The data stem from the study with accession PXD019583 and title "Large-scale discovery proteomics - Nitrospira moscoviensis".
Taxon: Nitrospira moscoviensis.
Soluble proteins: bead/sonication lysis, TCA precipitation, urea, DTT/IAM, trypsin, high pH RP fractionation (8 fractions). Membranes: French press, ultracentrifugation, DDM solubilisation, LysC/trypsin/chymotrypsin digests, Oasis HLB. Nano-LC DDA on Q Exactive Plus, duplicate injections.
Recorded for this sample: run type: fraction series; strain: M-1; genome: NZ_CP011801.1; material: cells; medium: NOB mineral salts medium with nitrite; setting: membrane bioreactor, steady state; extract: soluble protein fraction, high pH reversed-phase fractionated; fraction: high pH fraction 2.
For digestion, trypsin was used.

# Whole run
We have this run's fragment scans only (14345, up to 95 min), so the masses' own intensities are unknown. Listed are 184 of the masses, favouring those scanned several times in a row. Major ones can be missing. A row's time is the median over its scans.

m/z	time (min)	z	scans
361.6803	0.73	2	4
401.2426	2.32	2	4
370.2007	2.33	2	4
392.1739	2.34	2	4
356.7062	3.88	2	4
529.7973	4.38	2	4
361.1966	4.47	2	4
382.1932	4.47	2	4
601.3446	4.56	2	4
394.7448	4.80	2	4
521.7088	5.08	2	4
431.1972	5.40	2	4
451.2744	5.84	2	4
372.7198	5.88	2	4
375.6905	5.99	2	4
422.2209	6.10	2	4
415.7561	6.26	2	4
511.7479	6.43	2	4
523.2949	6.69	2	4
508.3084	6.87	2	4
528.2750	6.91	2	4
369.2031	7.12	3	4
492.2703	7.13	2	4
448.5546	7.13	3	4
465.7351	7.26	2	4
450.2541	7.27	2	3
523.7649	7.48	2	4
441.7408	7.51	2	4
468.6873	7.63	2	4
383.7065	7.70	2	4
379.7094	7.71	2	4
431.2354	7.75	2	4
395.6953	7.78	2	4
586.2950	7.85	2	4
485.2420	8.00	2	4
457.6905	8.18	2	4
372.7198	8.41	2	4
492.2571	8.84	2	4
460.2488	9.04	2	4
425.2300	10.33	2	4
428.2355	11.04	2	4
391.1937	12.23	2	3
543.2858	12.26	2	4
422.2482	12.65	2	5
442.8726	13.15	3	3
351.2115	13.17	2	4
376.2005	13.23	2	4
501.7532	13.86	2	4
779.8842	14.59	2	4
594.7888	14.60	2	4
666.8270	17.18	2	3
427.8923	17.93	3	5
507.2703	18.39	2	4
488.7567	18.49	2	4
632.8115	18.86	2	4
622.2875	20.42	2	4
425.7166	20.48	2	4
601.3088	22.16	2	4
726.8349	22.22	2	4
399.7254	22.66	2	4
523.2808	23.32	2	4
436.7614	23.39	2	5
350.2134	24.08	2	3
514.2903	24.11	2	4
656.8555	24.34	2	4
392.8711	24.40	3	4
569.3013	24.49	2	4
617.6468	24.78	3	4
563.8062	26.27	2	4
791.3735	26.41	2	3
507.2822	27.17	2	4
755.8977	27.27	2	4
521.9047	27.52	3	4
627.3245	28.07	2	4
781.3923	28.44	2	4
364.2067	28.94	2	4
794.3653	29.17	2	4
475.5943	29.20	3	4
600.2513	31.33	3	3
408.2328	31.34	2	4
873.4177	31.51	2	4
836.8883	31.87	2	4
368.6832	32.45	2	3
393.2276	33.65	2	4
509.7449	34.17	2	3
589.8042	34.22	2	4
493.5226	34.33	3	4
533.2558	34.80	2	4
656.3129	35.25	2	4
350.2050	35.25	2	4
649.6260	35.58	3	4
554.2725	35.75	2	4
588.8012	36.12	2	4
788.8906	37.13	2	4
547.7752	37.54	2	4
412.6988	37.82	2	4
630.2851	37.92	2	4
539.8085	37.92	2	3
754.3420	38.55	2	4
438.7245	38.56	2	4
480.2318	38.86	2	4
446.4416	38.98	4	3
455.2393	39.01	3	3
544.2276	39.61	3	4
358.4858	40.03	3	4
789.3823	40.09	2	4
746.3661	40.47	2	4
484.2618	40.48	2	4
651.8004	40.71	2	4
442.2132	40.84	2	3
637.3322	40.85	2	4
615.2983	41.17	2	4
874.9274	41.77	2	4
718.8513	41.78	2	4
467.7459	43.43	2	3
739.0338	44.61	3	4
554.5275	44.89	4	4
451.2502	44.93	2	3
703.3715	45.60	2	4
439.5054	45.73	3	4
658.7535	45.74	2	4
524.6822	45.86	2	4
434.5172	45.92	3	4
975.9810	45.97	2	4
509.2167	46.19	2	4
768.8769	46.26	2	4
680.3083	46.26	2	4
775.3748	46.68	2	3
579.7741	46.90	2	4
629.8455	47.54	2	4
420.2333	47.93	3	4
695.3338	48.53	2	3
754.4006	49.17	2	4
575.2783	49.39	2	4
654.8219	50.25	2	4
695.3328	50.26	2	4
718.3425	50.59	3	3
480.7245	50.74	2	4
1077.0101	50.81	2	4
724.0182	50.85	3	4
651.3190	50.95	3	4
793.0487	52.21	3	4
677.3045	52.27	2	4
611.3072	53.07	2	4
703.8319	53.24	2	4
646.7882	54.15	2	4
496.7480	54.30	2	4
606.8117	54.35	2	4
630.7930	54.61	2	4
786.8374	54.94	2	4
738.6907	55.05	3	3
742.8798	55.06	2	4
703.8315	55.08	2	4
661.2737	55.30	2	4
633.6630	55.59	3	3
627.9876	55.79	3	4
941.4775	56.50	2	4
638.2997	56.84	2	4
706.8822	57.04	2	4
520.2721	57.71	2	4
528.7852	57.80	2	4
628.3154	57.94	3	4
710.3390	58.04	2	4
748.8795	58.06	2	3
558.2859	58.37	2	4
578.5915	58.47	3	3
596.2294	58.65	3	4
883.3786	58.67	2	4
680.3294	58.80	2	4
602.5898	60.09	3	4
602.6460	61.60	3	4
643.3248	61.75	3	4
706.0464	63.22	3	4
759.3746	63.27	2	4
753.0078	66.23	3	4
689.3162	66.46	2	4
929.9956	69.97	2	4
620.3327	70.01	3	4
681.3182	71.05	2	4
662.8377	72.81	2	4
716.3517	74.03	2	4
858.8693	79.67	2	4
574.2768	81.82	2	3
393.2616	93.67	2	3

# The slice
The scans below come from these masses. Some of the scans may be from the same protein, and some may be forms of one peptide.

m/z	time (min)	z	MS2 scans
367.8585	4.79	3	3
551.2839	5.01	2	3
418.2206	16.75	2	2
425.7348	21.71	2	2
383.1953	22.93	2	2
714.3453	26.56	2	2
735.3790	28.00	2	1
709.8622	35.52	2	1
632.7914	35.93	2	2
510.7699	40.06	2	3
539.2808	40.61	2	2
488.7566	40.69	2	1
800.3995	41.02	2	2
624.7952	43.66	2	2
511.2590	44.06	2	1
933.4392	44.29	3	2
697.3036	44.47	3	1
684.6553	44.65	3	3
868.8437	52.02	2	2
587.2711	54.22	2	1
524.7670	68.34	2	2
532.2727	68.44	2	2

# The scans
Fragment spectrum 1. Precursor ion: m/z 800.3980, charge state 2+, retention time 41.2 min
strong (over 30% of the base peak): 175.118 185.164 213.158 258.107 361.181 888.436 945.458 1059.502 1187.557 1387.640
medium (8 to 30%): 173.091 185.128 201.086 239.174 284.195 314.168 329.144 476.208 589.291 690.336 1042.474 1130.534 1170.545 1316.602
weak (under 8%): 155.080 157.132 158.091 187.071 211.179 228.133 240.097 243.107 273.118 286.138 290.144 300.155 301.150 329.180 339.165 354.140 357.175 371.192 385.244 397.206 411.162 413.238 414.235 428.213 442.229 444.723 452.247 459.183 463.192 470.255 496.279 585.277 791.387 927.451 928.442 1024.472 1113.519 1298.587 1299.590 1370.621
Hits:
#1 VLAEGANGPTTLDADR: 0.99
From: Glutamate dehydrogenase (gdhA, A0A0K2G876)
Fragment matches:
m/z 175.118: y1 +R
m/z 290.144: y2 +D
m/z 361.181: y3 +A
m/z 476.208: y4 +D
m/z 589.291: y5 +L
m/z 690.336: y6 +T
m/z 791.387: y7 +T
m/z 888.436: y8 +P
m/z 444.723: y8^2
m/z 945.458: y9 +G
m/z 1059.502: y10 +N
m/z 1130.534: y11 +A
m/z 1187.557: y12 +G
m/z 1316.602: y13 +E
m/z 1387.640: y14 +A
m/z 213.158: b2 +VL
m/z 284.195: b3 +A
m/z 413.238: b4 +E
m/z 470.255: b5 +G
m/z 158.091: y1-NH3
m/z 273.118: y2-NH3
m/z 459.183: y4-NH3
m/z 927.451: y9-H2O
m/z 1042.474: y10-NH3
m/z 1113.519: y11-NH3
m/z 585.277: y12-H2O^2
m/z 1298.587: y13-H2O
m/z 1370.621: y14-NH3
m/z 452.247: b5-H2O
m/z 185.164: a2
m/z 385.244: a4
m/z 155.080: internal-GP
m/z 157.132: internal-LA-CO
m/z 173.091: internal-AE-CO
m/z 185.128: internal-LA
m/z 187.071: internal-EG
m/z 201.086: internal-AE
m/z 240.097: internal-AEG-H2O
m/z 243.107: internal-GAN
m/z 258.107: internal-AEG
m/z 300.155: internal-PTT
m/z 314.168: internal-LAE
m/z 329.144: internal-AEGA
m/z 357.175: internal-GPTT
m/z 371.192: internal-LAEG
m/z 1299.590: y13-H2O M+1

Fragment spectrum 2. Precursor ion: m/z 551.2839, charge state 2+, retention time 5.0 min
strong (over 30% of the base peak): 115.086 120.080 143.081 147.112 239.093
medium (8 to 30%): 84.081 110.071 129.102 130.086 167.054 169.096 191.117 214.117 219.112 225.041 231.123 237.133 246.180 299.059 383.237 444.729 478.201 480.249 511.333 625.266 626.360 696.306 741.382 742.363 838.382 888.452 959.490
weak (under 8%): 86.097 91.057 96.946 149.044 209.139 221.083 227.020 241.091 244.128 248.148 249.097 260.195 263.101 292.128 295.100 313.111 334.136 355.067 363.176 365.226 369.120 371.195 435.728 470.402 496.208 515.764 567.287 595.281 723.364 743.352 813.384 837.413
Hits:
#1 AAAFDDKHVK: 0.99
From: Uncharacterized protein (NITMOv2_0568, A0A0K2G824)
Fragment matches:
m/z 147.112: y1 +K
m/z 246.180: y2 +V
m/z 383.237: y3 +H
m/z 511.333: y4 +K
m/z 626.360: y5 +D
m/z 741.382: y6 +D
m/z 371.195: y6^2
m/z 888.452: y7 +F
m/z 444.729: y7^2
m/z 959.490: y8 +A
m/z 480.249: y8^2
m/z 515.764: y9^2 +A
m/z 143.081: b2 +AA
m/z 214.117: b3 +A
m/z 129.102: y1-H2O
m/z 130.086: y1-NH3
m/z 365.226: y3-H2O
m/z 435.728: y7-H2O^2
m/z 838.382: b8-H2O
m/z 115.086: a2
m/z 191.117: internal-AF-CO
m/z 209.139: internal-HV-CO
m/z 219.112: internal-AF
m/z 237.133: internal-HV
m/z 244.128: internal-DK
m/z 263.101: internal-FD
m/z 334.136: internal-AFD
m/z 496.208: internal-DDKH
m/z 84.081: imm K-NH3
m/z 110.071: imm H
m/z 120.080: imm F

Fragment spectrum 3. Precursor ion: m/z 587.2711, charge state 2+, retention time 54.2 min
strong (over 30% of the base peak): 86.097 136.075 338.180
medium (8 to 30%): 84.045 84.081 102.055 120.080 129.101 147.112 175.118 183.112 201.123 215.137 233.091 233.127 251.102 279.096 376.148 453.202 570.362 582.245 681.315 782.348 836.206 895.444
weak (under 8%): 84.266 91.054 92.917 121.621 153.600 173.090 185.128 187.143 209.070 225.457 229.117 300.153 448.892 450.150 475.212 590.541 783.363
Hits:
#1 YDLTVEDYR: 0.99
From: Cytochrome c (NITMOv2_2277, A0A0K2GCL8)
Fragment matches:
m/z 175.118: y1 +R
m/z 338.180: y2 +Y
m/z 453.202: y3 +D
m/z 582.245: y4 +E
m/z 681.315: y5 +V
m/z 895.444: y7 +LT
m/z 279.096: b2 +YD
m/z 475.212: b4-H2O
m/z 251.102: a2
m/z 183.112: internal-TV-H2O
m/z 187.143: internal-LT-CO
m/z 201.123: internal-TV
m/z 215.137: internal-LT
m/z 229.117: internal-DL
m/z 84.045: imm E-H2O
m/z 86.097: imm L/I
m/z 102.055: imm E
m/z 136.075: imm Y

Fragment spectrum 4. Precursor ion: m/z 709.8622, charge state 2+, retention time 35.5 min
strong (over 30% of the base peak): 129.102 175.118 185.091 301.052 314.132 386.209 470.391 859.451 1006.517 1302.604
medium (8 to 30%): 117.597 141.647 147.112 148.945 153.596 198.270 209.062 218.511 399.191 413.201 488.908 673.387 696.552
Hits:
#1 SPEVFADEAAVKR: 0.99
From: Cytochrome c (NITMOv2_2277, A0A0K2GCL8)
Fragment matches:
m/z 175.118: y1 +R
m/z 673.387: y6
m/z 859.451: y8 +AD
m/z 1006.517: y9 +F
m/z 185.091: b2 +SP
m/z 314.132: b3 +E
m/z 413.201: b4 +V
m/z 386.209: y7-NH3^2

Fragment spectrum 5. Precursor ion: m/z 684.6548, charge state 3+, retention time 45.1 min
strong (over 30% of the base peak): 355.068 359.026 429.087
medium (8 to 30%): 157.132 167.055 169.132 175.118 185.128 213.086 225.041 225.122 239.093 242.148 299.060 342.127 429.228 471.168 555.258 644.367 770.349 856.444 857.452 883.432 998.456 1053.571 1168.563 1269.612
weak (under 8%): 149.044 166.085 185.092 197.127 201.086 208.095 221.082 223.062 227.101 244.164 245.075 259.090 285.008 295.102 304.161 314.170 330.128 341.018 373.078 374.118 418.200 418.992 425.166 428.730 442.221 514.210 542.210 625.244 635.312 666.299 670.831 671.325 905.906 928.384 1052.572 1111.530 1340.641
Hits:
#1 IQPDEEATGLDLSQHNER: 0.99
From: Ammonium transporter (amtB, A0A0K2G9S7)
Fragment matches:
m/z 175.118: y1 +R
m/z 304.161: y2 +E
m/z 418.200: y3 +N
m/z 555.258: y4 +H
m/z 770.349: y6 +SQ
m/z 883.432: y7 +L
m/z 442.221: y7^2
m/z 998.456: y8 +D
m/z 1111.530: y9 +L
m/z 1168.563: y10 +G
m/z 1269.612: y11 +T
m/z 635.312: y11^2
m/z 1340.641: y12 +A
m/z 670.831: y12^2
m/z 905.906: y16^2
m/z 242.148: b2 +IQ
m/z 666.299: y5-NH3
m/z 225.122: b2-NH3
m/z 330.128: internal-EEA
m/z 342.127: internal-PDE
m/z 374.118: internal-DEE
m/z 429.228: internal-LDLS
m/z 471.168: internal-PDEE
m/z 542.210: internal-PDEEA
Probable second peptide in the scan: LAEPVPDGPTTIR [z=2] - b2 185.128, b3 314.170, y6 644.367, y8 856.444, y10 1052.572

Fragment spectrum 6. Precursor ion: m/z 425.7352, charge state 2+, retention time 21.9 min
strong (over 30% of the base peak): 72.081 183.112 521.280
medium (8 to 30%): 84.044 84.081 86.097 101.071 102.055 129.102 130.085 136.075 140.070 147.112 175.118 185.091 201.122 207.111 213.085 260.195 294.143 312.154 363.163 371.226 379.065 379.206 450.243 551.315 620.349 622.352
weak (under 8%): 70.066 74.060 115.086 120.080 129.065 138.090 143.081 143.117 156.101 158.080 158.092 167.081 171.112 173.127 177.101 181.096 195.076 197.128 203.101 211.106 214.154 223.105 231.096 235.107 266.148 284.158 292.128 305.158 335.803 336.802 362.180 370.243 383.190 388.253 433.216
Hits:
#1 EVAYQIK: 0.99
From: Ribonuclease G (rng, A0A0K2G8M1)
Fragment matches:
m/z 147.112: y1 +K
m/z 260.195: y2 +I
m/z 388.253: y3 +Q
m/z 551.315: y4 +Y
m/z 622.352: y5 +A
m/z 129.102: y1-H2O
m/z 130.085: y1-NH3
m/z 370.243: y3-H2O
m/z 371.226: y3-NH3
m/z 211.106: b2-H2O
m/z 102.055: a1
m/z 201.122: a2
m/z 363.163: internal-AYQ
m/z 72.081: imm V
m/z 84.044: imm E-H2O
m/z 84.081: imm K-NH3
m/z 86.097: imm L/I
m/z 101.071: imm Q
m/z 136.075: imm Y
Probable second peptide in the scan: ETVAAGFR [z=2] - y1 175.118, b2 231.096, y3 379.206, y4 450.243, y5 521.280, y6 620.349

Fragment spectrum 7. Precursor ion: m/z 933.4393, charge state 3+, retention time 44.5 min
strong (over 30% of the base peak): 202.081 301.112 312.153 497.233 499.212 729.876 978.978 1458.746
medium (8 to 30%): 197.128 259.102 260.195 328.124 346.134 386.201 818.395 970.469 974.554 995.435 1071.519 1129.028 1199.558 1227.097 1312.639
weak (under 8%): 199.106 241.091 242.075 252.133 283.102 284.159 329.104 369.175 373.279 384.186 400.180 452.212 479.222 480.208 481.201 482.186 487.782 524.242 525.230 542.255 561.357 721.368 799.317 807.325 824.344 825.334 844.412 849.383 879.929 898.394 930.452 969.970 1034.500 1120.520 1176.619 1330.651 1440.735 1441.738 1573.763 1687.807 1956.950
Hits:
#1 NSGSPVN(deam)GQPTANDPGQSDARGESTLLK: 0.99
From: Uncharacterized protein (NITMOv2_0568, A0A0K2G824)
Fragment matches:
m/z 260.195: y2 +LK
m/z 373.279: y3 +L
m/z 561.357: y5 +ST
m/z 974.554: y9
m/z 487.782: y9^2
m/z 1176.619: y11 +SD
m/z 1458.746: y14 +PGQ
m/z 729.876: y14^2
m/z 1573.763: y15 +D
m/z 1687.807: y16 +N
m/z 844.412: y16^2
m/z 879.929: y17^2 +A
m/z 930.452: y18^2 +T
m/z 1956.950: y19 +P
m/z 978.978: y19^2
m/z 1071.519: y21^2 +GQ
m/z 1129.028: y22^2 +N(deam)
m/z 1227.097: y24^2 +PV
m/z 202.081: b2 +NS
m/z 259.102: b3 +G
m/z 346.134: b4 +S
m/z 542.255: b6 +PV
m/z 1440.735: y14-H2O
m/z 721.368: y14-NH3^2
m/z 969.970: y19-H2O^2
m/z 970.469: y19-NH3^2
m/z 1034.500: y20-NH3^2
m/z 1120.520: y22-NH3^2
m/z 241.091: b3-H2O
m/z 242.075: b3-NH3
m/z 328.124: b4-H2O
m/z 329.104: b4-NH3
m/z 524.242: b6-H2O
m/z 525.230: b6-NH3
m/z 824.344: b9-H2O
m/z 825.334: b9-NH3
m/z 197.128: internal-PV
m/z 199.106: internal-PT
m/z 284.159: internal-SPV
m/z 301.112: internal-N(deam)GQ
m/z 312.153: internal-PVN(deam)
m/z 369.175: internal-PVN(deam)G
m/z 384.186: internal-GQPT
m/z 400.180: internal-VN(deam)GQ
m/z 497.233: internal-PVN(deam)GQ
m/z 499.212: internal-PTAND
m/z 1441.738: y14-H2O M+1

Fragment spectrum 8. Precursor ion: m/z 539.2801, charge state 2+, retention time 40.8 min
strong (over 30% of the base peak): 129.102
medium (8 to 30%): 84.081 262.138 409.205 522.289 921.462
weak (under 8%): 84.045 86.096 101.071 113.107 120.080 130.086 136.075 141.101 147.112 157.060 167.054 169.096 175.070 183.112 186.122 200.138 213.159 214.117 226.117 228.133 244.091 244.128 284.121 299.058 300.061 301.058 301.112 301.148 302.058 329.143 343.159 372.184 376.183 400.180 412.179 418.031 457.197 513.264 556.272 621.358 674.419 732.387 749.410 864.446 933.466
Hits:
#1 (cam)-VGDQVLFDK: 0.90
From: Co-chaperonin GroES (groS, A0A0K2GAU8)
Fragment matches:
m/z 147.112: y1 +K
m/z 262.138: y2 +D
m/z 409.205: y3 +F
m/z 522.289: y4 +L
m/z 621.358: y5 +V
m/z 749.410: y6 +Q
m/z 864.446: y7 +D
m/z 921.462: y8 +G
m/z 214.117: b2 +(cam)-VG
m/z 329.143: b3 +D
m/z 457.197: b4 +Q
m/z 556.272: b5 +V
m/z 130.086: y1-NH3
m/z 244.128: y2-H2O
m/z 732.387: y6-NH3
m/z 129.102: a1
m/z 186.122: a2
m/z 301.148: a3
m/z 200.138: internal-QV-CO
m/z 213.159: internal-VL
m/z 228.133: internal-QV
m/z 244.091: internal-DQ
m/z 301.112: internal-GDQ
m/z 343.159: internal-DQV
m/z 376.183: internal-LFD
m/z 400.180: internal-GDQV
m/z 84.045: imm Q-NH3
m/z 84.081: imm K-NH3
m/z 86.096: imm L/I
m/z 101.071: imm Q
m/z 120.080: imm F

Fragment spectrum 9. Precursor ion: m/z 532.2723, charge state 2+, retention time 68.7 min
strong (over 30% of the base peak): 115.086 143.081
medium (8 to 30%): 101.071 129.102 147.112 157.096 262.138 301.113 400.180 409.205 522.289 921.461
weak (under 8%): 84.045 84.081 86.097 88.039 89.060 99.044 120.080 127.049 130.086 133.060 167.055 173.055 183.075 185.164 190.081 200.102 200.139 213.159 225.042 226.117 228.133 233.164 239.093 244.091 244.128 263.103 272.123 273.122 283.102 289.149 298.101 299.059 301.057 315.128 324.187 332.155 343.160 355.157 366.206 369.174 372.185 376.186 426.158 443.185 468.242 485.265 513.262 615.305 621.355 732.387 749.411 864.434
Compared with scan 8, the neutral mass is about 14.02 Da lighter. The peaks in common include that scan's y1, y2, y3, y4, y5, y6, y7 and y8. Shifted by that mass: that scan's b2 to 200.102, b3 to 315.128, b4 to 443.185.
Hits:
#1 (carb)-VGDQVLFDK: 0.80
From: Co-chaperonin GroES (groS, A0A0K2GAU8), if the peptide is right
Fragment matches:
m/z 147.112: y1 +K
m/z 262.138: y2 +D
m/z 409.205: y3 +F
m/z 522.289: y4 +L
m/z 621.355: y5 +V
m/z 749.411: y6 +Q
m/z 864.434: y7 +D
m/z 921.461: y8 +G
m/z 143.081: b1 +(carb)-V
m/z 200.102: b2 +G
m/z 315.128: b3 +D
m/z 443.185: b4 +Q
m/z 129.102: y1-H2O
m/z 130.086: y1-NH3
m/z 244.128: y2-H2O
m/z 732.387: y6-NH3
m/z 366.206: y6-H2O^2
m/z 426.158: b4-NH3
m/z 115.086: a1
m/z 173.055: internal-GD
m/z 185.164: internal-VL-CO
m/z 200.139: internal-QV-CO
m/z 213.159: internal-VL
m/z 228.133: internal-QV
m/z 244.091: internal-DQ
m/z 263.103: internal-FD
m/z 301.113: internal-GDQ
m/z 343.160: internal-DQV
m/z 376.186: internal-LFD
m/z 400.180: internal-GDQV
m/z 84.045: imm Q-NH3
m/z 84.081: imm K-NH3
m/z 86.097: imm L/I
m/z 88.039: imm D
m/z 101.071: imm Q
m/z 120.080: imm F

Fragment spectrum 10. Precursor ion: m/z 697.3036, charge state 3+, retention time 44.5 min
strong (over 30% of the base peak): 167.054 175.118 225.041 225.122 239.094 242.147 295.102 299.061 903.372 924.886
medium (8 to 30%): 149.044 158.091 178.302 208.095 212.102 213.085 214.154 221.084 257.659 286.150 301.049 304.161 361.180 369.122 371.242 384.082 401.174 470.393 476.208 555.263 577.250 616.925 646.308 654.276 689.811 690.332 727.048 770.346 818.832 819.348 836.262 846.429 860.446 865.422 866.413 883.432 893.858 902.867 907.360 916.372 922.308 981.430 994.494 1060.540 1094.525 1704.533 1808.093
Compared with scan 5, this peptide measures about 37.95 Da heavier. The peaks in common include that scan's b2, y1, y2, y4, y6 and y7. Moved by the same mass, divided by the ion's charge: that scan's y11^2 to 654.276, y12^2 to 689.811, y16^2 to 924.886.
Hits:
#1 IQPDEEATGLDLSQHNER with a calcium ion in place of two protons (+37.947 Da); the site is not settled: 0.90
From: Ammonium transporter (amtB, A0A0K2G9S7)
Fragment matches:
m/z 175.118: y1 +R
m/z 304.161: y2 +E
m/z 555.263: y4 +HN
m/z 770.346: y6 +SQ
m/z 883.432: y7 +L
m/z 654.276: y11^2
m/z 689.811: y12^2 +A
m/z 818.832: y14^2 +EE
m/z 924.886: y16^2 +PD
m/z 616.925: y16^3
m/z 242.147: b2 +IQ
m/z 893.858: b16^2
m/z 158.091: y1-NH3
m/z 286.150: y2-H2O
m/z 401.174: y3-NH3
m/z 865.422: y7-H2O
m/z 866.413: y7-NH3
m/z 916.372: y16-NH3^2
m/z 225.122: b2-NH3
m/z 214.154: a2

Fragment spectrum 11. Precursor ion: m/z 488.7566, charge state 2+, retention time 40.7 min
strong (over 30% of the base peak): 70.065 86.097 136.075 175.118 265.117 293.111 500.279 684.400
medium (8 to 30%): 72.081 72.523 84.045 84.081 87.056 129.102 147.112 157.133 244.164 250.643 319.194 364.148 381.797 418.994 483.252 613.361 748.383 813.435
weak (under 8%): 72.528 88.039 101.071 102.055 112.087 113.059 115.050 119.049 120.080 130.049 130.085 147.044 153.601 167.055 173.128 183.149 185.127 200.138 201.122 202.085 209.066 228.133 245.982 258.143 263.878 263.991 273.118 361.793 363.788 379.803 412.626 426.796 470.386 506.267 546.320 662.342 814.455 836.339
Hits:
#1 YEALPLDR: 0.99
From: Cytochrome c (NITMOv2_2277, A0A0K2GCL8)
Fragment matches:
m/z 175.118: y1 +R
m/z 500.279: y4 +PLD
m/z 250.643: y4^2
m/z 613.361: y5 +L
m/z 684.400: y6 +A
m/z 813.435: y7 +E
m/z 293.111: b2 +YE
m/z 364.148: b3 +A
m/z 273.118: y2-NH3
m/z 483.252: y4-NH3
m/z 265.117: a2
m/z 157.133: internal-AL-CO
m/z 185.127: internal-AL
m/z 70.065: imm P
m/z 84.045: imm E-H2O
m/z 86.097: imm L/I
m/z 88.039: imm D
m/z 102.055: imm E
m/z 112.087: imm R-NH3
m/z 136.075: imm Y

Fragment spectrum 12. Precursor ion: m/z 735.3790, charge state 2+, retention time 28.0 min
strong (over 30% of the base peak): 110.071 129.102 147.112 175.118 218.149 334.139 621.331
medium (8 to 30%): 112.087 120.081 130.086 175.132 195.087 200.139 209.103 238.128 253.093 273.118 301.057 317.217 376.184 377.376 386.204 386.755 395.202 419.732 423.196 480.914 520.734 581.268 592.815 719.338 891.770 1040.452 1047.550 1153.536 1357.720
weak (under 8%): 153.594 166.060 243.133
Hits:
#1 VDAHGTVGSTDIVAK: 0.99
From: Lipoprotein (NITMOv2_1176, A0A0K2GAH5)
Fragment matches:
m/z 147.112: y1 +K
m/z 218.149: y2 +A
m/z 317.217: y3 +V
m/z 592.815: y12^2
m/z 423.196: b4
m/z 581.268: b6 +GT
m/z 1040.452: b11
m/z 520.734: b11^2
m/z 1153.536: b12 +I
m/z 129.102: y1-H2O
m/z 130.086: y1-NH3
m/z 200.139: y2-H2O
m/z 719.338: b8-H2O
m/z 395.202: a4
m/z 110.071: imm H

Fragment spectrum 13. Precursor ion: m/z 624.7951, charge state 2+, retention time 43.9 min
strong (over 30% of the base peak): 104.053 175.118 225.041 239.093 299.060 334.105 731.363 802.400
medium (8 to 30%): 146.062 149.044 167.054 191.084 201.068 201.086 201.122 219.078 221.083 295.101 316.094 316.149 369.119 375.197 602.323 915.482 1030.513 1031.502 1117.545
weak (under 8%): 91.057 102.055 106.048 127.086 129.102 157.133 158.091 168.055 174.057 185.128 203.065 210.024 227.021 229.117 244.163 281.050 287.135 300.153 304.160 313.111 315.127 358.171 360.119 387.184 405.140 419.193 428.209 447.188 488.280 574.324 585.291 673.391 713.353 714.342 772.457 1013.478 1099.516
Hits:
#1 MSDLAENIAER: 0.99
From: Phosphate-specific transport system accessory protein PhoU (phoU, A0A0K2GJG8)
Fragment matches:
m/z 175.118: y1 +R
m/z 304.160: y2 +E
m/z 375.197: y3 +A
m/z 488.280: y4 +I
m/z 602.323: y5 +N
m/z 731.363: y6 +E
m/z 802.400: y7 +A
m/z 915.482: y8 +L
m/z 1030.513: y9 +D
m/z 1117.545: y10 +S
m/z 219.078: b2 +MS
m/z 334.105: b3 +D
m/z 447.188: b4 +L
m/z 158.091: y1-NH3
m/z 287.135: y2-NH3
m/z 358.171: y3-NH3
m/z 585.291: y5-NH3
m/z 713.353: y6-H2O
m/z 714.342: y6-NH3
m/z 1013.478: y9-NH3
m/z 201.068: b2-H2O
m/z 316.094: b3-H2O
m/z 191.084: a2
m/z 419.193: a4
m/z 157.133: internal-LA-CO
m/z 185.128: internal-LA
m/z 201.086: internal-AE
m/z 201.122: internal-DL-CO
m/z 203.065: internal-SD
m/z 229.117: internal-DL
m/z 300.153: internal-DLA
m/z 315.127: internal-AEN
m/z 316.149: internal-SDL
m/z 387.184: internal-SDLA
m/z 428.209: internal-LAEN
m/z 102.055: imm E
m/z 104.053: imm M

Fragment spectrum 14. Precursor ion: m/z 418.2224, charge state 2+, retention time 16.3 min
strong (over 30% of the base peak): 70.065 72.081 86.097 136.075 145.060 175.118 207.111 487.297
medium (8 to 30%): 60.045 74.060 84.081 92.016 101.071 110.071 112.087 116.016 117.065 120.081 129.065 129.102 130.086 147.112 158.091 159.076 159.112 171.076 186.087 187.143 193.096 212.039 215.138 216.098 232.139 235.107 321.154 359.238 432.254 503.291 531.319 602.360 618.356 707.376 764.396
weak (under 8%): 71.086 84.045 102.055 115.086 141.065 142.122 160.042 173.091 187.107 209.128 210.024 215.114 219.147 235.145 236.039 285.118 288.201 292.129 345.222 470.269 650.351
Hits:
#1 AGGYQALR: 0.99
From: NADH-quinone oxidoreductase subunit F (nuoF, A0A0K2G7R9)
Fragment matches:
m/z 175.118: y1 +R
m/z 288.201: y2 +L
m/z 359.238: y3 +A
m/z 487.297: y4 +Q
m/z 650.351: y5 +Y
m/z 707.376: y6 +G
m/z 764.396: y7 +G
m/z 129.065: b2 +AG
m/z 186.087: b3 +G
m/z 470.269: y4-NH3
m/z 101.071: a2
m/z 158.091: a3
m/z 84.045: imm Q-NH3
m/z 86.097: imm L/I
m/z 112.087: imm R-NH3
m/z 136.075: imm Y
Probable second peptide in the scan: SGASVSLGR [z=2] - b2 145.060, b3 216.098, y2 232.139, y3 345.222, y4 432.254, y5 531.319, y6 618.356

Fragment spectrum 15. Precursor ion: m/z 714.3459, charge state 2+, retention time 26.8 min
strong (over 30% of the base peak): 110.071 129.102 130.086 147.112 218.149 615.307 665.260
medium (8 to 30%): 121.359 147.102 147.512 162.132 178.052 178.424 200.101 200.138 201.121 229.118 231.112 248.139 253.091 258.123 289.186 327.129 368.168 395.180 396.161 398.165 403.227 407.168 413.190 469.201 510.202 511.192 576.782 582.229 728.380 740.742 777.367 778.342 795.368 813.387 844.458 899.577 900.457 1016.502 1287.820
Hits:
#1 QFHDATLPDNAAK: 0.99
From: Phosphomethylpyrimidine synthase (thiC, A0A0K2G9W3)
Fragment matches:
m/z 147.112: y1 +K
m/z 218.149: y2 +A
m/z 289.186: y3 +A
m/z 403.227: y4 +N
m/z 615.307: y6 +PD
m/z 576.782: y11^2
m/z 413.190: b3 +QFH
m/z 813.387: b7
m/z 129.102: y1-H2O
m/z 130.086: y1-NH3
m/z 200.138: y2-H2O
m/z 201.121: y2-NH3
m/z 258.123: b2-H2O
m/z 395.180: b3-H2O
m/z 396.161: b3-NH3
m/z 510.202: b4-H2O
m/z 511.192: b4-NH3
m/z 582.229: b5-NH3
m/z 795.368: b7-H2O
m/z 248.139: a2
m/z 253.091: internal-HD
m/z 327.129: internal-PDN
m/z 398.165: internal-PDNA
m/z 469.201: internal-PDNAA
m/z 110.071: imm H

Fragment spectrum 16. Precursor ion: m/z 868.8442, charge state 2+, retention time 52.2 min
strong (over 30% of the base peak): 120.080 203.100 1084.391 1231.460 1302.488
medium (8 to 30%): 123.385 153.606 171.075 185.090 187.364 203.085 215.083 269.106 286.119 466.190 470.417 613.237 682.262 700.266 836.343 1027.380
Hits:
#1 HMSQESPDDGFAMTSP: 0.99
From: Phosphate-specific transport system accessory protein PhoU (phoU, A0A0K2GJG8)
Fragment matches:
m/z 203.100: y2 +SP
m/z 269.106: b2 +HM
m/z 613.237: b5 +SQE
m/z 700.266: b6 +S
m/z 1027.380: b9 +PDD
m/z 1084.391: b10 +G
m/z 1231.460: b11 +F
m/z 1302.488: b12 +A
m/z 185.090: y2-H2O
m/z 466.190: b4-H2O
m/z 682.262: b6-H2O
m/z 203.085: internal-AM
m/z 120.080: imm F

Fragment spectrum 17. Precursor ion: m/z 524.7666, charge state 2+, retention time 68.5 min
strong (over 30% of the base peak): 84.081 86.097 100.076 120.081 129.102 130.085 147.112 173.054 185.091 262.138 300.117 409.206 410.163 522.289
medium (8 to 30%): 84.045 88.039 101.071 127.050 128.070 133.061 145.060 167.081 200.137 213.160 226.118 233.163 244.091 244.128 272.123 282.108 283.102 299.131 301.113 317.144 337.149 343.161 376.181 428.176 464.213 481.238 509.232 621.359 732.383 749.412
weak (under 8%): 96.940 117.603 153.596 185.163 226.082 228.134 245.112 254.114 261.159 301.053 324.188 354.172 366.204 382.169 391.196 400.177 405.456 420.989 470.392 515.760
Relative to scan 8, this peptide measures about 29.03 Da lighter. Recurring here: scan 8's y1, y2, y3, y4, y5 and y6. Shifted by that mass: that scan's b2 to 185.091, b3 to 300.117, b4 to 428.176.
Hits:
#1 (fo)-VGDQVLFDK: 0.90
From: Co-chaperonin GroES (groS, A0A0K2GAU8)
Fragment matches:
m/z 147.112: y1 +K
m/z 262.138: y2 +D
m/z 409.206: y3 +F
m/z 522.289: y4 +L
m/z 621.359: y5 +V
m/z 749.412: y6 +Q
m/z 128.070: b1 +(fo)-V
m/z 185.091: b2 +G
m/z 300.117: b3 +D
m/z 428.176: b4 +Q
m/z 129.102: y1-H2O
m/z 130.085: y1-NH3
m/z 244.128: y2-H2O
m/z 245.112: y2-NH3
m/z 391.196: y3-H2O
m/z 732.383: y6-NH3
m/z 366.204: y6-H2O^2
m/z 167.081: b2-H2O
m/z 282.108: b3-H2O
m/z 410.163: b4-H2O
m/z 509.232: b5-H2O
m/z 100.076: a1
m/z 272.123: a3
m/z 400.177: a4
m/z 515.760: parent-H2O^2
m/z 145.060: internal-GD-CO
m/z 173.054: internal-GD
m/z 185.163: internal-VL-CO
m/z 200.137: internal-QV-CO
m/z 213.160: internal-VL
m/z 228.134: internal-QV
m/z 233.163: internal-LF-CO
m/z 244.091: internal-DQ
m/z 261.159: internal-LF
m/z 301.113: internal-GDQ
m/z 343.161: internal-DQV
m/z 376.181: internal-LFD
m/z 84.045: imm Q-NH3
m/z 84.081: imm K-NH3
m/z 86.097: imm L/I
m/z 88.039: imm D
m/z 101.071: imm Q
m/z 120.081: imm F

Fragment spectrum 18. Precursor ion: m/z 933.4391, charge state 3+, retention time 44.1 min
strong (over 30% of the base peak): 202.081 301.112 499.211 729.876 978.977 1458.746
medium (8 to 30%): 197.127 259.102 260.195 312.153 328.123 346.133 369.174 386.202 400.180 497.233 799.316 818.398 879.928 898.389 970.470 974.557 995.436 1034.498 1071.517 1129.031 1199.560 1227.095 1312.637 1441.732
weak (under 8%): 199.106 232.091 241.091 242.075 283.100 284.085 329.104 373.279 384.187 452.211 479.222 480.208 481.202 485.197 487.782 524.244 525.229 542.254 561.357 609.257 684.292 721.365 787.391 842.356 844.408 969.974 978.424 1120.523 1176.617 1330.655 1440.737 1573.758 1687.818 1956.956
The same precursor as scan 7 and at about the same time. Shared peaks include that scan's y16, y16^2, y17^2, y19, y19^2, y21^2, y22^2 and y24^2.
Hits:
#1 NSGSPVN(deam)GQPTANDPGQSDARGESTLLK: 0.99
From: Uncharacterized protein (NITMOv2_0568, A0A0K2G824)
Fragment matches:
m/z 260.195: y2 +LK
m/z 373.279: y3 +L
m/z 561.357: y5 +ST
m/z 974.557: y9
m/z 487.782: y9^2
m/z 1176.617: y11 +SD
m/z 1458.746: y14 +PGQ
m/z 729.876: y14^2
m/z 787.391: y15^2 +D
m/z 1687.818: y16 +N
m/z 844.408: y16^2
m/z 879.928: y17^2 +A
m/z 1956.956: y19 +PT
m/z 978.977: y19^2
m/z 1071.517: y21^2 +GQ
m/z 1129.031: y22^2 +N(deam)
m/z 1227.095: y24^2 +PV
m/z 202.081: b2 +NS
m/z 259.102: b3 +G
m/z 346.133: b4 +S
m/z 542.254: b6 +PV
m/z 842.356: b9 +N(deam)GQ
m/z 1440.737: y14-H2O
m/z 1441.732: y14-NH3
m/z 721.365: y14-NH3^2
m/z 969.974: y19-H2O^2
m/z 970.470: y19-NH3^2
m/z 1034.498: y20-NH3^2
m/z 1120.523: y22-NH3^2
m/z 241.091: b3-H2O
m/z 242.075: b3-NH3
m/z 328.123: b4-H2O
m/z 329.104: b4-NH3
m/z 524.244: b6-H2O
m/z 525.229: b6-NH3
m/z 197.127: internal-PV
m/z 199.106: internal-PT
m/z 232.091: internal-SGS
m/z 301.112: internal-N(deam)GQ
m/z 312.153: internal-PVN(deam)
m/z 369.174: internal-PVN(deam)G
m/z 384.187: internal-GQPT
m/z 400.180: internal-VN(deam)GQ
m/z 485.197: internal-PGQSD
m/z 497.233: internal-PVN(deam)GQ
m/z 499.211: internal-PTAND

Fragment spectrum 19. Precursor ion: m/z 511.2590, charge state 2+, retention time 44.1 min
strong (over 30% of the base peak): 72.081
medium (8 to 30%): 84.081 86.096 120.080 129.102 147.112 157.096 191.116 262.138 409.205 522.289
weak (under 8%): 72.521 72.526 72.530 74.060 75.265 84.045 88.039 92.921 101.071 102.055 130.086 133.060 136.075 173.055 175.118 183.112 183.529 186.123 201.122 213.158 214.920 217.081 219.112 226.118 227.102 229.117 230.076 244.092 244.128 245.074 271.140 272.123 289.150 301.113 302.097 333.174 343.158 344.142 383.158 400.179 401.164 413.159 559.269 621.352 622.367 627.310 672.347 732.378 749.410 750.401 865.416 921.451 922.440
Compared with scan 17, the neutral mass is about 27.02 Da lighter. The peaks in common include that scan's y1, y2, y3, y4 and y5. Shifted by that mass: that scan's b4 to 401.164.
Hits:
#1 VGDQ(deam)VLFDK: 0.99
From: Co-chaperonin GroES (groS, A0A0K2GAU8)
Fragment matches:
m/z 147.112: y1 +K
m/z 262.138: y2 +D
m/z 409.205: y3 +F
m/z 522.289: y4 +L
m/z 621.352: y5 +V
m/z 750.401: y6 +Q(deam)
m/z 865.416: y7 +D
m/z 922.440: y8 +G
m/z 157.096: b2 +VG
m/z 272.123: b3 +D
m/z 401.164: b4 +Q(deam)
m/z 130.086: y1-NH3
m/z 732.378: y6-H2O
m/z 383.158: b4-H2O
m/z 129.102: a2
m/z 244.128: a3
m/z 173.055: internal-GD
m/z 201.122: internal-Q(deam)V-CO
m/z 213.158: internal-VL
m/z 217.081: internal-DQ(deam)-CO
m/z 229.117: internal-Q(deam)V
m/z 245.074: internal-DQ(deam)
m/z 302.097: internal-GDQ(deam)
m/z 344.142: internal-DQ(deam)V
m/z 72.081: imm V
m/z 84.081: imm K-NH3
m/z 86.096: imm L/I
m/z 88.039: imm D
m/z 120.080: imm F

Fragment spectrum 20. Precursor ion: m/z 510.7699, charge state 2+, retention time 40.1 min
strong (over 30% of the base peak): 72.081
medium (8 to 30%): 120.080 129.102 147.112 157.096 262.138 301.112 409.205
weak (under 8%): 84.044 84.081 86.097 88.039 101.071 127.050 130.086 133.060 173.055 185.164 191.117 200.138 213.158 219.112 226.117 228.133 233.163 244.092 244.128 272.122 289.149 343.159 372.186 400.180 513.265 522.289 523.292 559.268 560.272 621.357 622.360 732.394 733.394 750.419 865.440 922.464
Relative to scan 19, this peptide measures about 0.98 Da lighter. The peaks in common include that scan's b2, b3, y1, y2, y3, y4 and y5. Moved by the same mass: that scan's b4 to 400.180.
Hits:
#1 VGDQVLFDK: 0.99
From: Co-chaperonin GroES (groS, A0A0K2GAU8)
Fragment matches:
m/z 147.112: y1 +K
m/z 262.138: y2 +D
m/z 409.205: y3 +F
m/z 522.289: y4 +L
m/z 621.357: y5 +V
m/z 157.096: b2 +VG
m/z 272.122: b3 +D
m/z 400.180: b4 +Q
m/z 130.086: y1-NH3
m/z 732.394: y6-NH3
m/z 129.102: a2
m/z 244.128: a3
m/z 372.186: a4
m/z 173.055: internal-GD
m/z 185.164: internal-VL-CO
m/z 200.138: internal-QV-CO
m/z 213.158: internal-VL
m/z 228.133: internal-QV
m/z 244.092: internal-DQ
m/z 301.112: internal-GDQ
m/z 343.159: internal-DQV
m/z 72.081: imm V
m/z 84.044: imm Q-NH3
m/z 84.081: imm K-NH3
m/z 86.097: imm L/I
m/z 88.039: imm D
m/z 101.071: imm Q
m/z 120.080: imm F

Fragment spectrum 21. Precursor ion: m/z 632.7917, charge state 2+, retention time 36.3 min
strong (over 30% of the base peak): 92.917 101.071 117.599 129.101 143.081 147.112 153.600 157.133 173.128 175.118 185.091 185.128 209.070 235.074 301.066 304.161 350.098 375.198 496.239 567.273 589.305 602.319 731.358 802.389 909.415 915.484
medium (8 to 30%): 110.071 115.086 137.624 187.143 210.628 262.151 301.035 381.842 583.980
Against scan 13, the neutral mass is about 15.99 Da heavier. The peaks in common include that scan's y1, y2, y3, y5, y6, y7 and y8. Shifted by that mass: scan 13's b2 to 235.074, b3 to 350.098.
Hits:
#1 M(ox)SDLAENIAER: 0.99
From: Phosphate-specific transport system accessory protein PhoU (phoU, A0A0K2GJG8)
Fragment matches:
m/z 175.118: y1 +R
m/z 304.161: y2 +E
m/z 375.198: y3 +A
m/z 602.319: y5 +NI
m/z 731.358: y6 +E
m/z 802.389: y7 +A
m/z 915.484: y8 +L
m/z 235.074: b2 +M(ox)S
m/z 350.098: b3 +D

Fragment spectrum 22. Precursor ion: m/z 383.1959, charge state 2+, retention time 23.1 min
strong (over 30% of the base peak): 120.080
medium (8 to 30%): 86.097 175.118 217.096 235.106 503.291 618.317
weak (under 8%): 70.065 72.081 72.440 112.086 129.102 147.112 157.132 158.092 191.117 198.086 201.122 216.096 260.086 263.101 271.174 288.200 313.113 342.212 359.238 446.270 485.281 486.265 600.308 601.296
Hits:
#1 FDGSALR: 0.99
From: Lipoprotein (NITMOv2_1176, A0A0K2GAH5)
Fragment matches:
m/z 175.118: y1 +R
m/z 288.200: y2 +L
m/z 359.238: y3 +A
m/z 446.270: y4 +S
m/z 503.291: y5 +G
m/z 618.317: y6 +D
m/z 263.101: b2 +FD
m/z 158.092: y1-NH3
m/z 271.174: y2-NH3
m/z 342.212: y3-NH3
m/z 485.281: y5-H2O
m/z 486.265: y5-NH3
m/z 600.308: y6-H2O
m/z 601.296: y6-NH3
m/z 235.106: a2
m/z 198.086: internal-GSA-H2O
m/z 216.096: internal-GSA
m/z 260.086: internal-DGS
m/z 86.097: imm L/I
m/z 112.086: imm R-NH3
m/z 120.080: imm F

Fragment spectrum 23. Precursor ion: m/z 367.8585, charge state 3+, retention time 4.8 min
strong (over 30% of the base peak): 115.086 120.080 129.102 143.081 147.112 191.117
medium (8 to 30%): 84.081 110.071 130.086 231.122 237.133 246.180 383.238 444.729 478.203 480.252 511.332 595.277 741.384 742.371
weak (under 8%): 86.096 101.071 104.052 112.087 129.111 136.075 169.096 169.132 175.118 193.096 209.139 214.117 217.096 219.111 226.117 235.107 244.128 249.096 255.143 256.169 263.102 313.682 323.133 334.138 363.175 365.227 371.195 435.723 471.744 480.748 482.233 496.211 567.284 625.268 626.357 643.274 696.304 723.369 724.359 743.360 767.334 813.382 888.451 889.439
Same neutral mass as scan 2, in a different charge state and at about the same time. The peaks in common include scan 2's y3, y4, y5, y6, y6^2, y7, y7^2 and y8^2.
Hits:
#1 AAAFDDKHVK: 0.99
From: Uncharacterized protein (NITMOv2_0568, A0A0K2G824)
Fragment matches:
m/z 147.112: y1 +K
m/z 246.180: y2 +V
m/z 383.238: y3 +H
m/z 511.332: y4 +K
m/z 256.169: y4^2
m/z 626.357: y5 +D
m/z 313.682: y5^2
m/z 741.384: y6 +D
m/z 371.195: y6^2
m/z 888.451: y7 +F
m/z 444.729: y7^2
m/z 480.252: y8^2 +A
m/z 143.081: b2 +AA
m/z 214.117: b3 +A
m/z 129.102: y1-H2O
m/z 130.086: y1-NH3
m/z 365.227: y3-H2O
m/z 723.369: y6-H2O
m/z 724.359: y6-NH3
m/z 435.723: y7-H2O^2
m/z 115.086: a2
m/z 191.117: internal-AF-CO
m/z 209.139: internal-HV-CO
m/z 219.111: internal-AF
m/z 235.107: internal-FD-CO
m/z 237.133: internal-HV
m/z 244.128: internal-DK
m/z 263.102: internal-FD
m/z 334.138: internal-AFD
m/z 496.211: internal-DDKH
m/z 84.081: imm K-NH3
m/z 110.071: imm H
m/z 120.080: imm F

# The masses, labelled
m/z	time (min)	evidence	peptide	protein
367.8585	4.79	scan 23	AAAFDDKHVK	Uncharacterized protein (A0A0K2G824)
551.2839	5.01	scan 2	AAAFDDKHVK	Uncharacterized protein (A0A0K2G824)
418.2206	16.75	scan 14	AGGYQALR	nuoF
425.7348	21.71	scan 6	EVAYQIK	rng
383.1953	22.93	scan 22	FDGSALR	Lipoprotein (A0A0K2GAH5)
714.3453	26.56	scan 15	QFHDATLPDNAAK	thiC
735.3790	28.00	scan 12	VDAHGTVGSTDIVAK	Lipoprotein (A0A0K2GAH5)
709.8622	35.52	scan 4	SPEVFADEAAVKR	Cytochrome c (A0A0K2GCL8)
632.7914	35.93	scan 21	M(ox)SDLAENIAER	phoU
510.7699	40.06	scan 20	VGDQVLFDK	groS
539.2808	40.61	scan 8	(cam)-VGDQVLFDK	groS
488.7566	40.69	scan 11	YEALPLDR	Cytochrome c (A0A0K2GCL8)
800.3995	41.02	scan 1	VLAEGANGPTTLDADR	gdhA
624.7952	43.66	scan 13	MSDLAENIAER	phoU
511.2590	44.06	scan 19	VGDQ(deam)VLFDK	groS
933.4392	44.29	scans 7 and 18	NSGSPVN(deam)GQPTANDPGQSDARGESTLLK	Uncharacterized protein (A0A0K2G824)
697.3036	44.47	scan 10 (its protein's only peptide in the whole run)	IQPDEEATGLDLSQHNER with a calcium ion in place of two protons (+37.947 Da); the site is not settled	amtB (rests on one peptide)
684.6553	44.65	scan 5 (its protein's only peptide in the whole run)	IQPDEEATGLDLSQHNER	amtB (rests on one peptide)
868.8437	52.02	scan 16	HMSQESPDDGFAMTSP	phoU
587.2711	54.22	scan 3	YDLTVEDYR	Cytochrome c (A0A0K2GCL8)
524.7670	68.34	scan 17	(fo)-VGDQVLFDK	groS
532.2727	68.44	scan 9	(carb)-VGDQVLFDK (uncertain)	groS, if the peptide is right

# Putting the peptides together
- Scans 2, 7, 18 and 23: 2 peptides of Uncharacterized protein (NITMOv2_0568, A0A0K2G824). These scans cover residues 38-75 of its 122 residues.
- Scans 3, 4 and 11: 3 peptides of Cytochrome c (NITMOv2_2277, A0A0K2GCL8). These scans cover residues 81-89, 92-104 and 116-123 of its 134 residues.
- Scans 12 and 22: 2 peptides of Lipoprotein (NITMOv2_1176, A0A0K2GAH5). These scans cover residues 128-142 and 199-205 of its 207 residues.
- Scans 13, 16 and 21: 2 peptides of Phosphate-specific transport system accessory protein PhoU (phoU, A0A0K2GJG8). These scans cover residues 93-103 and 215-230 of its 230 residues.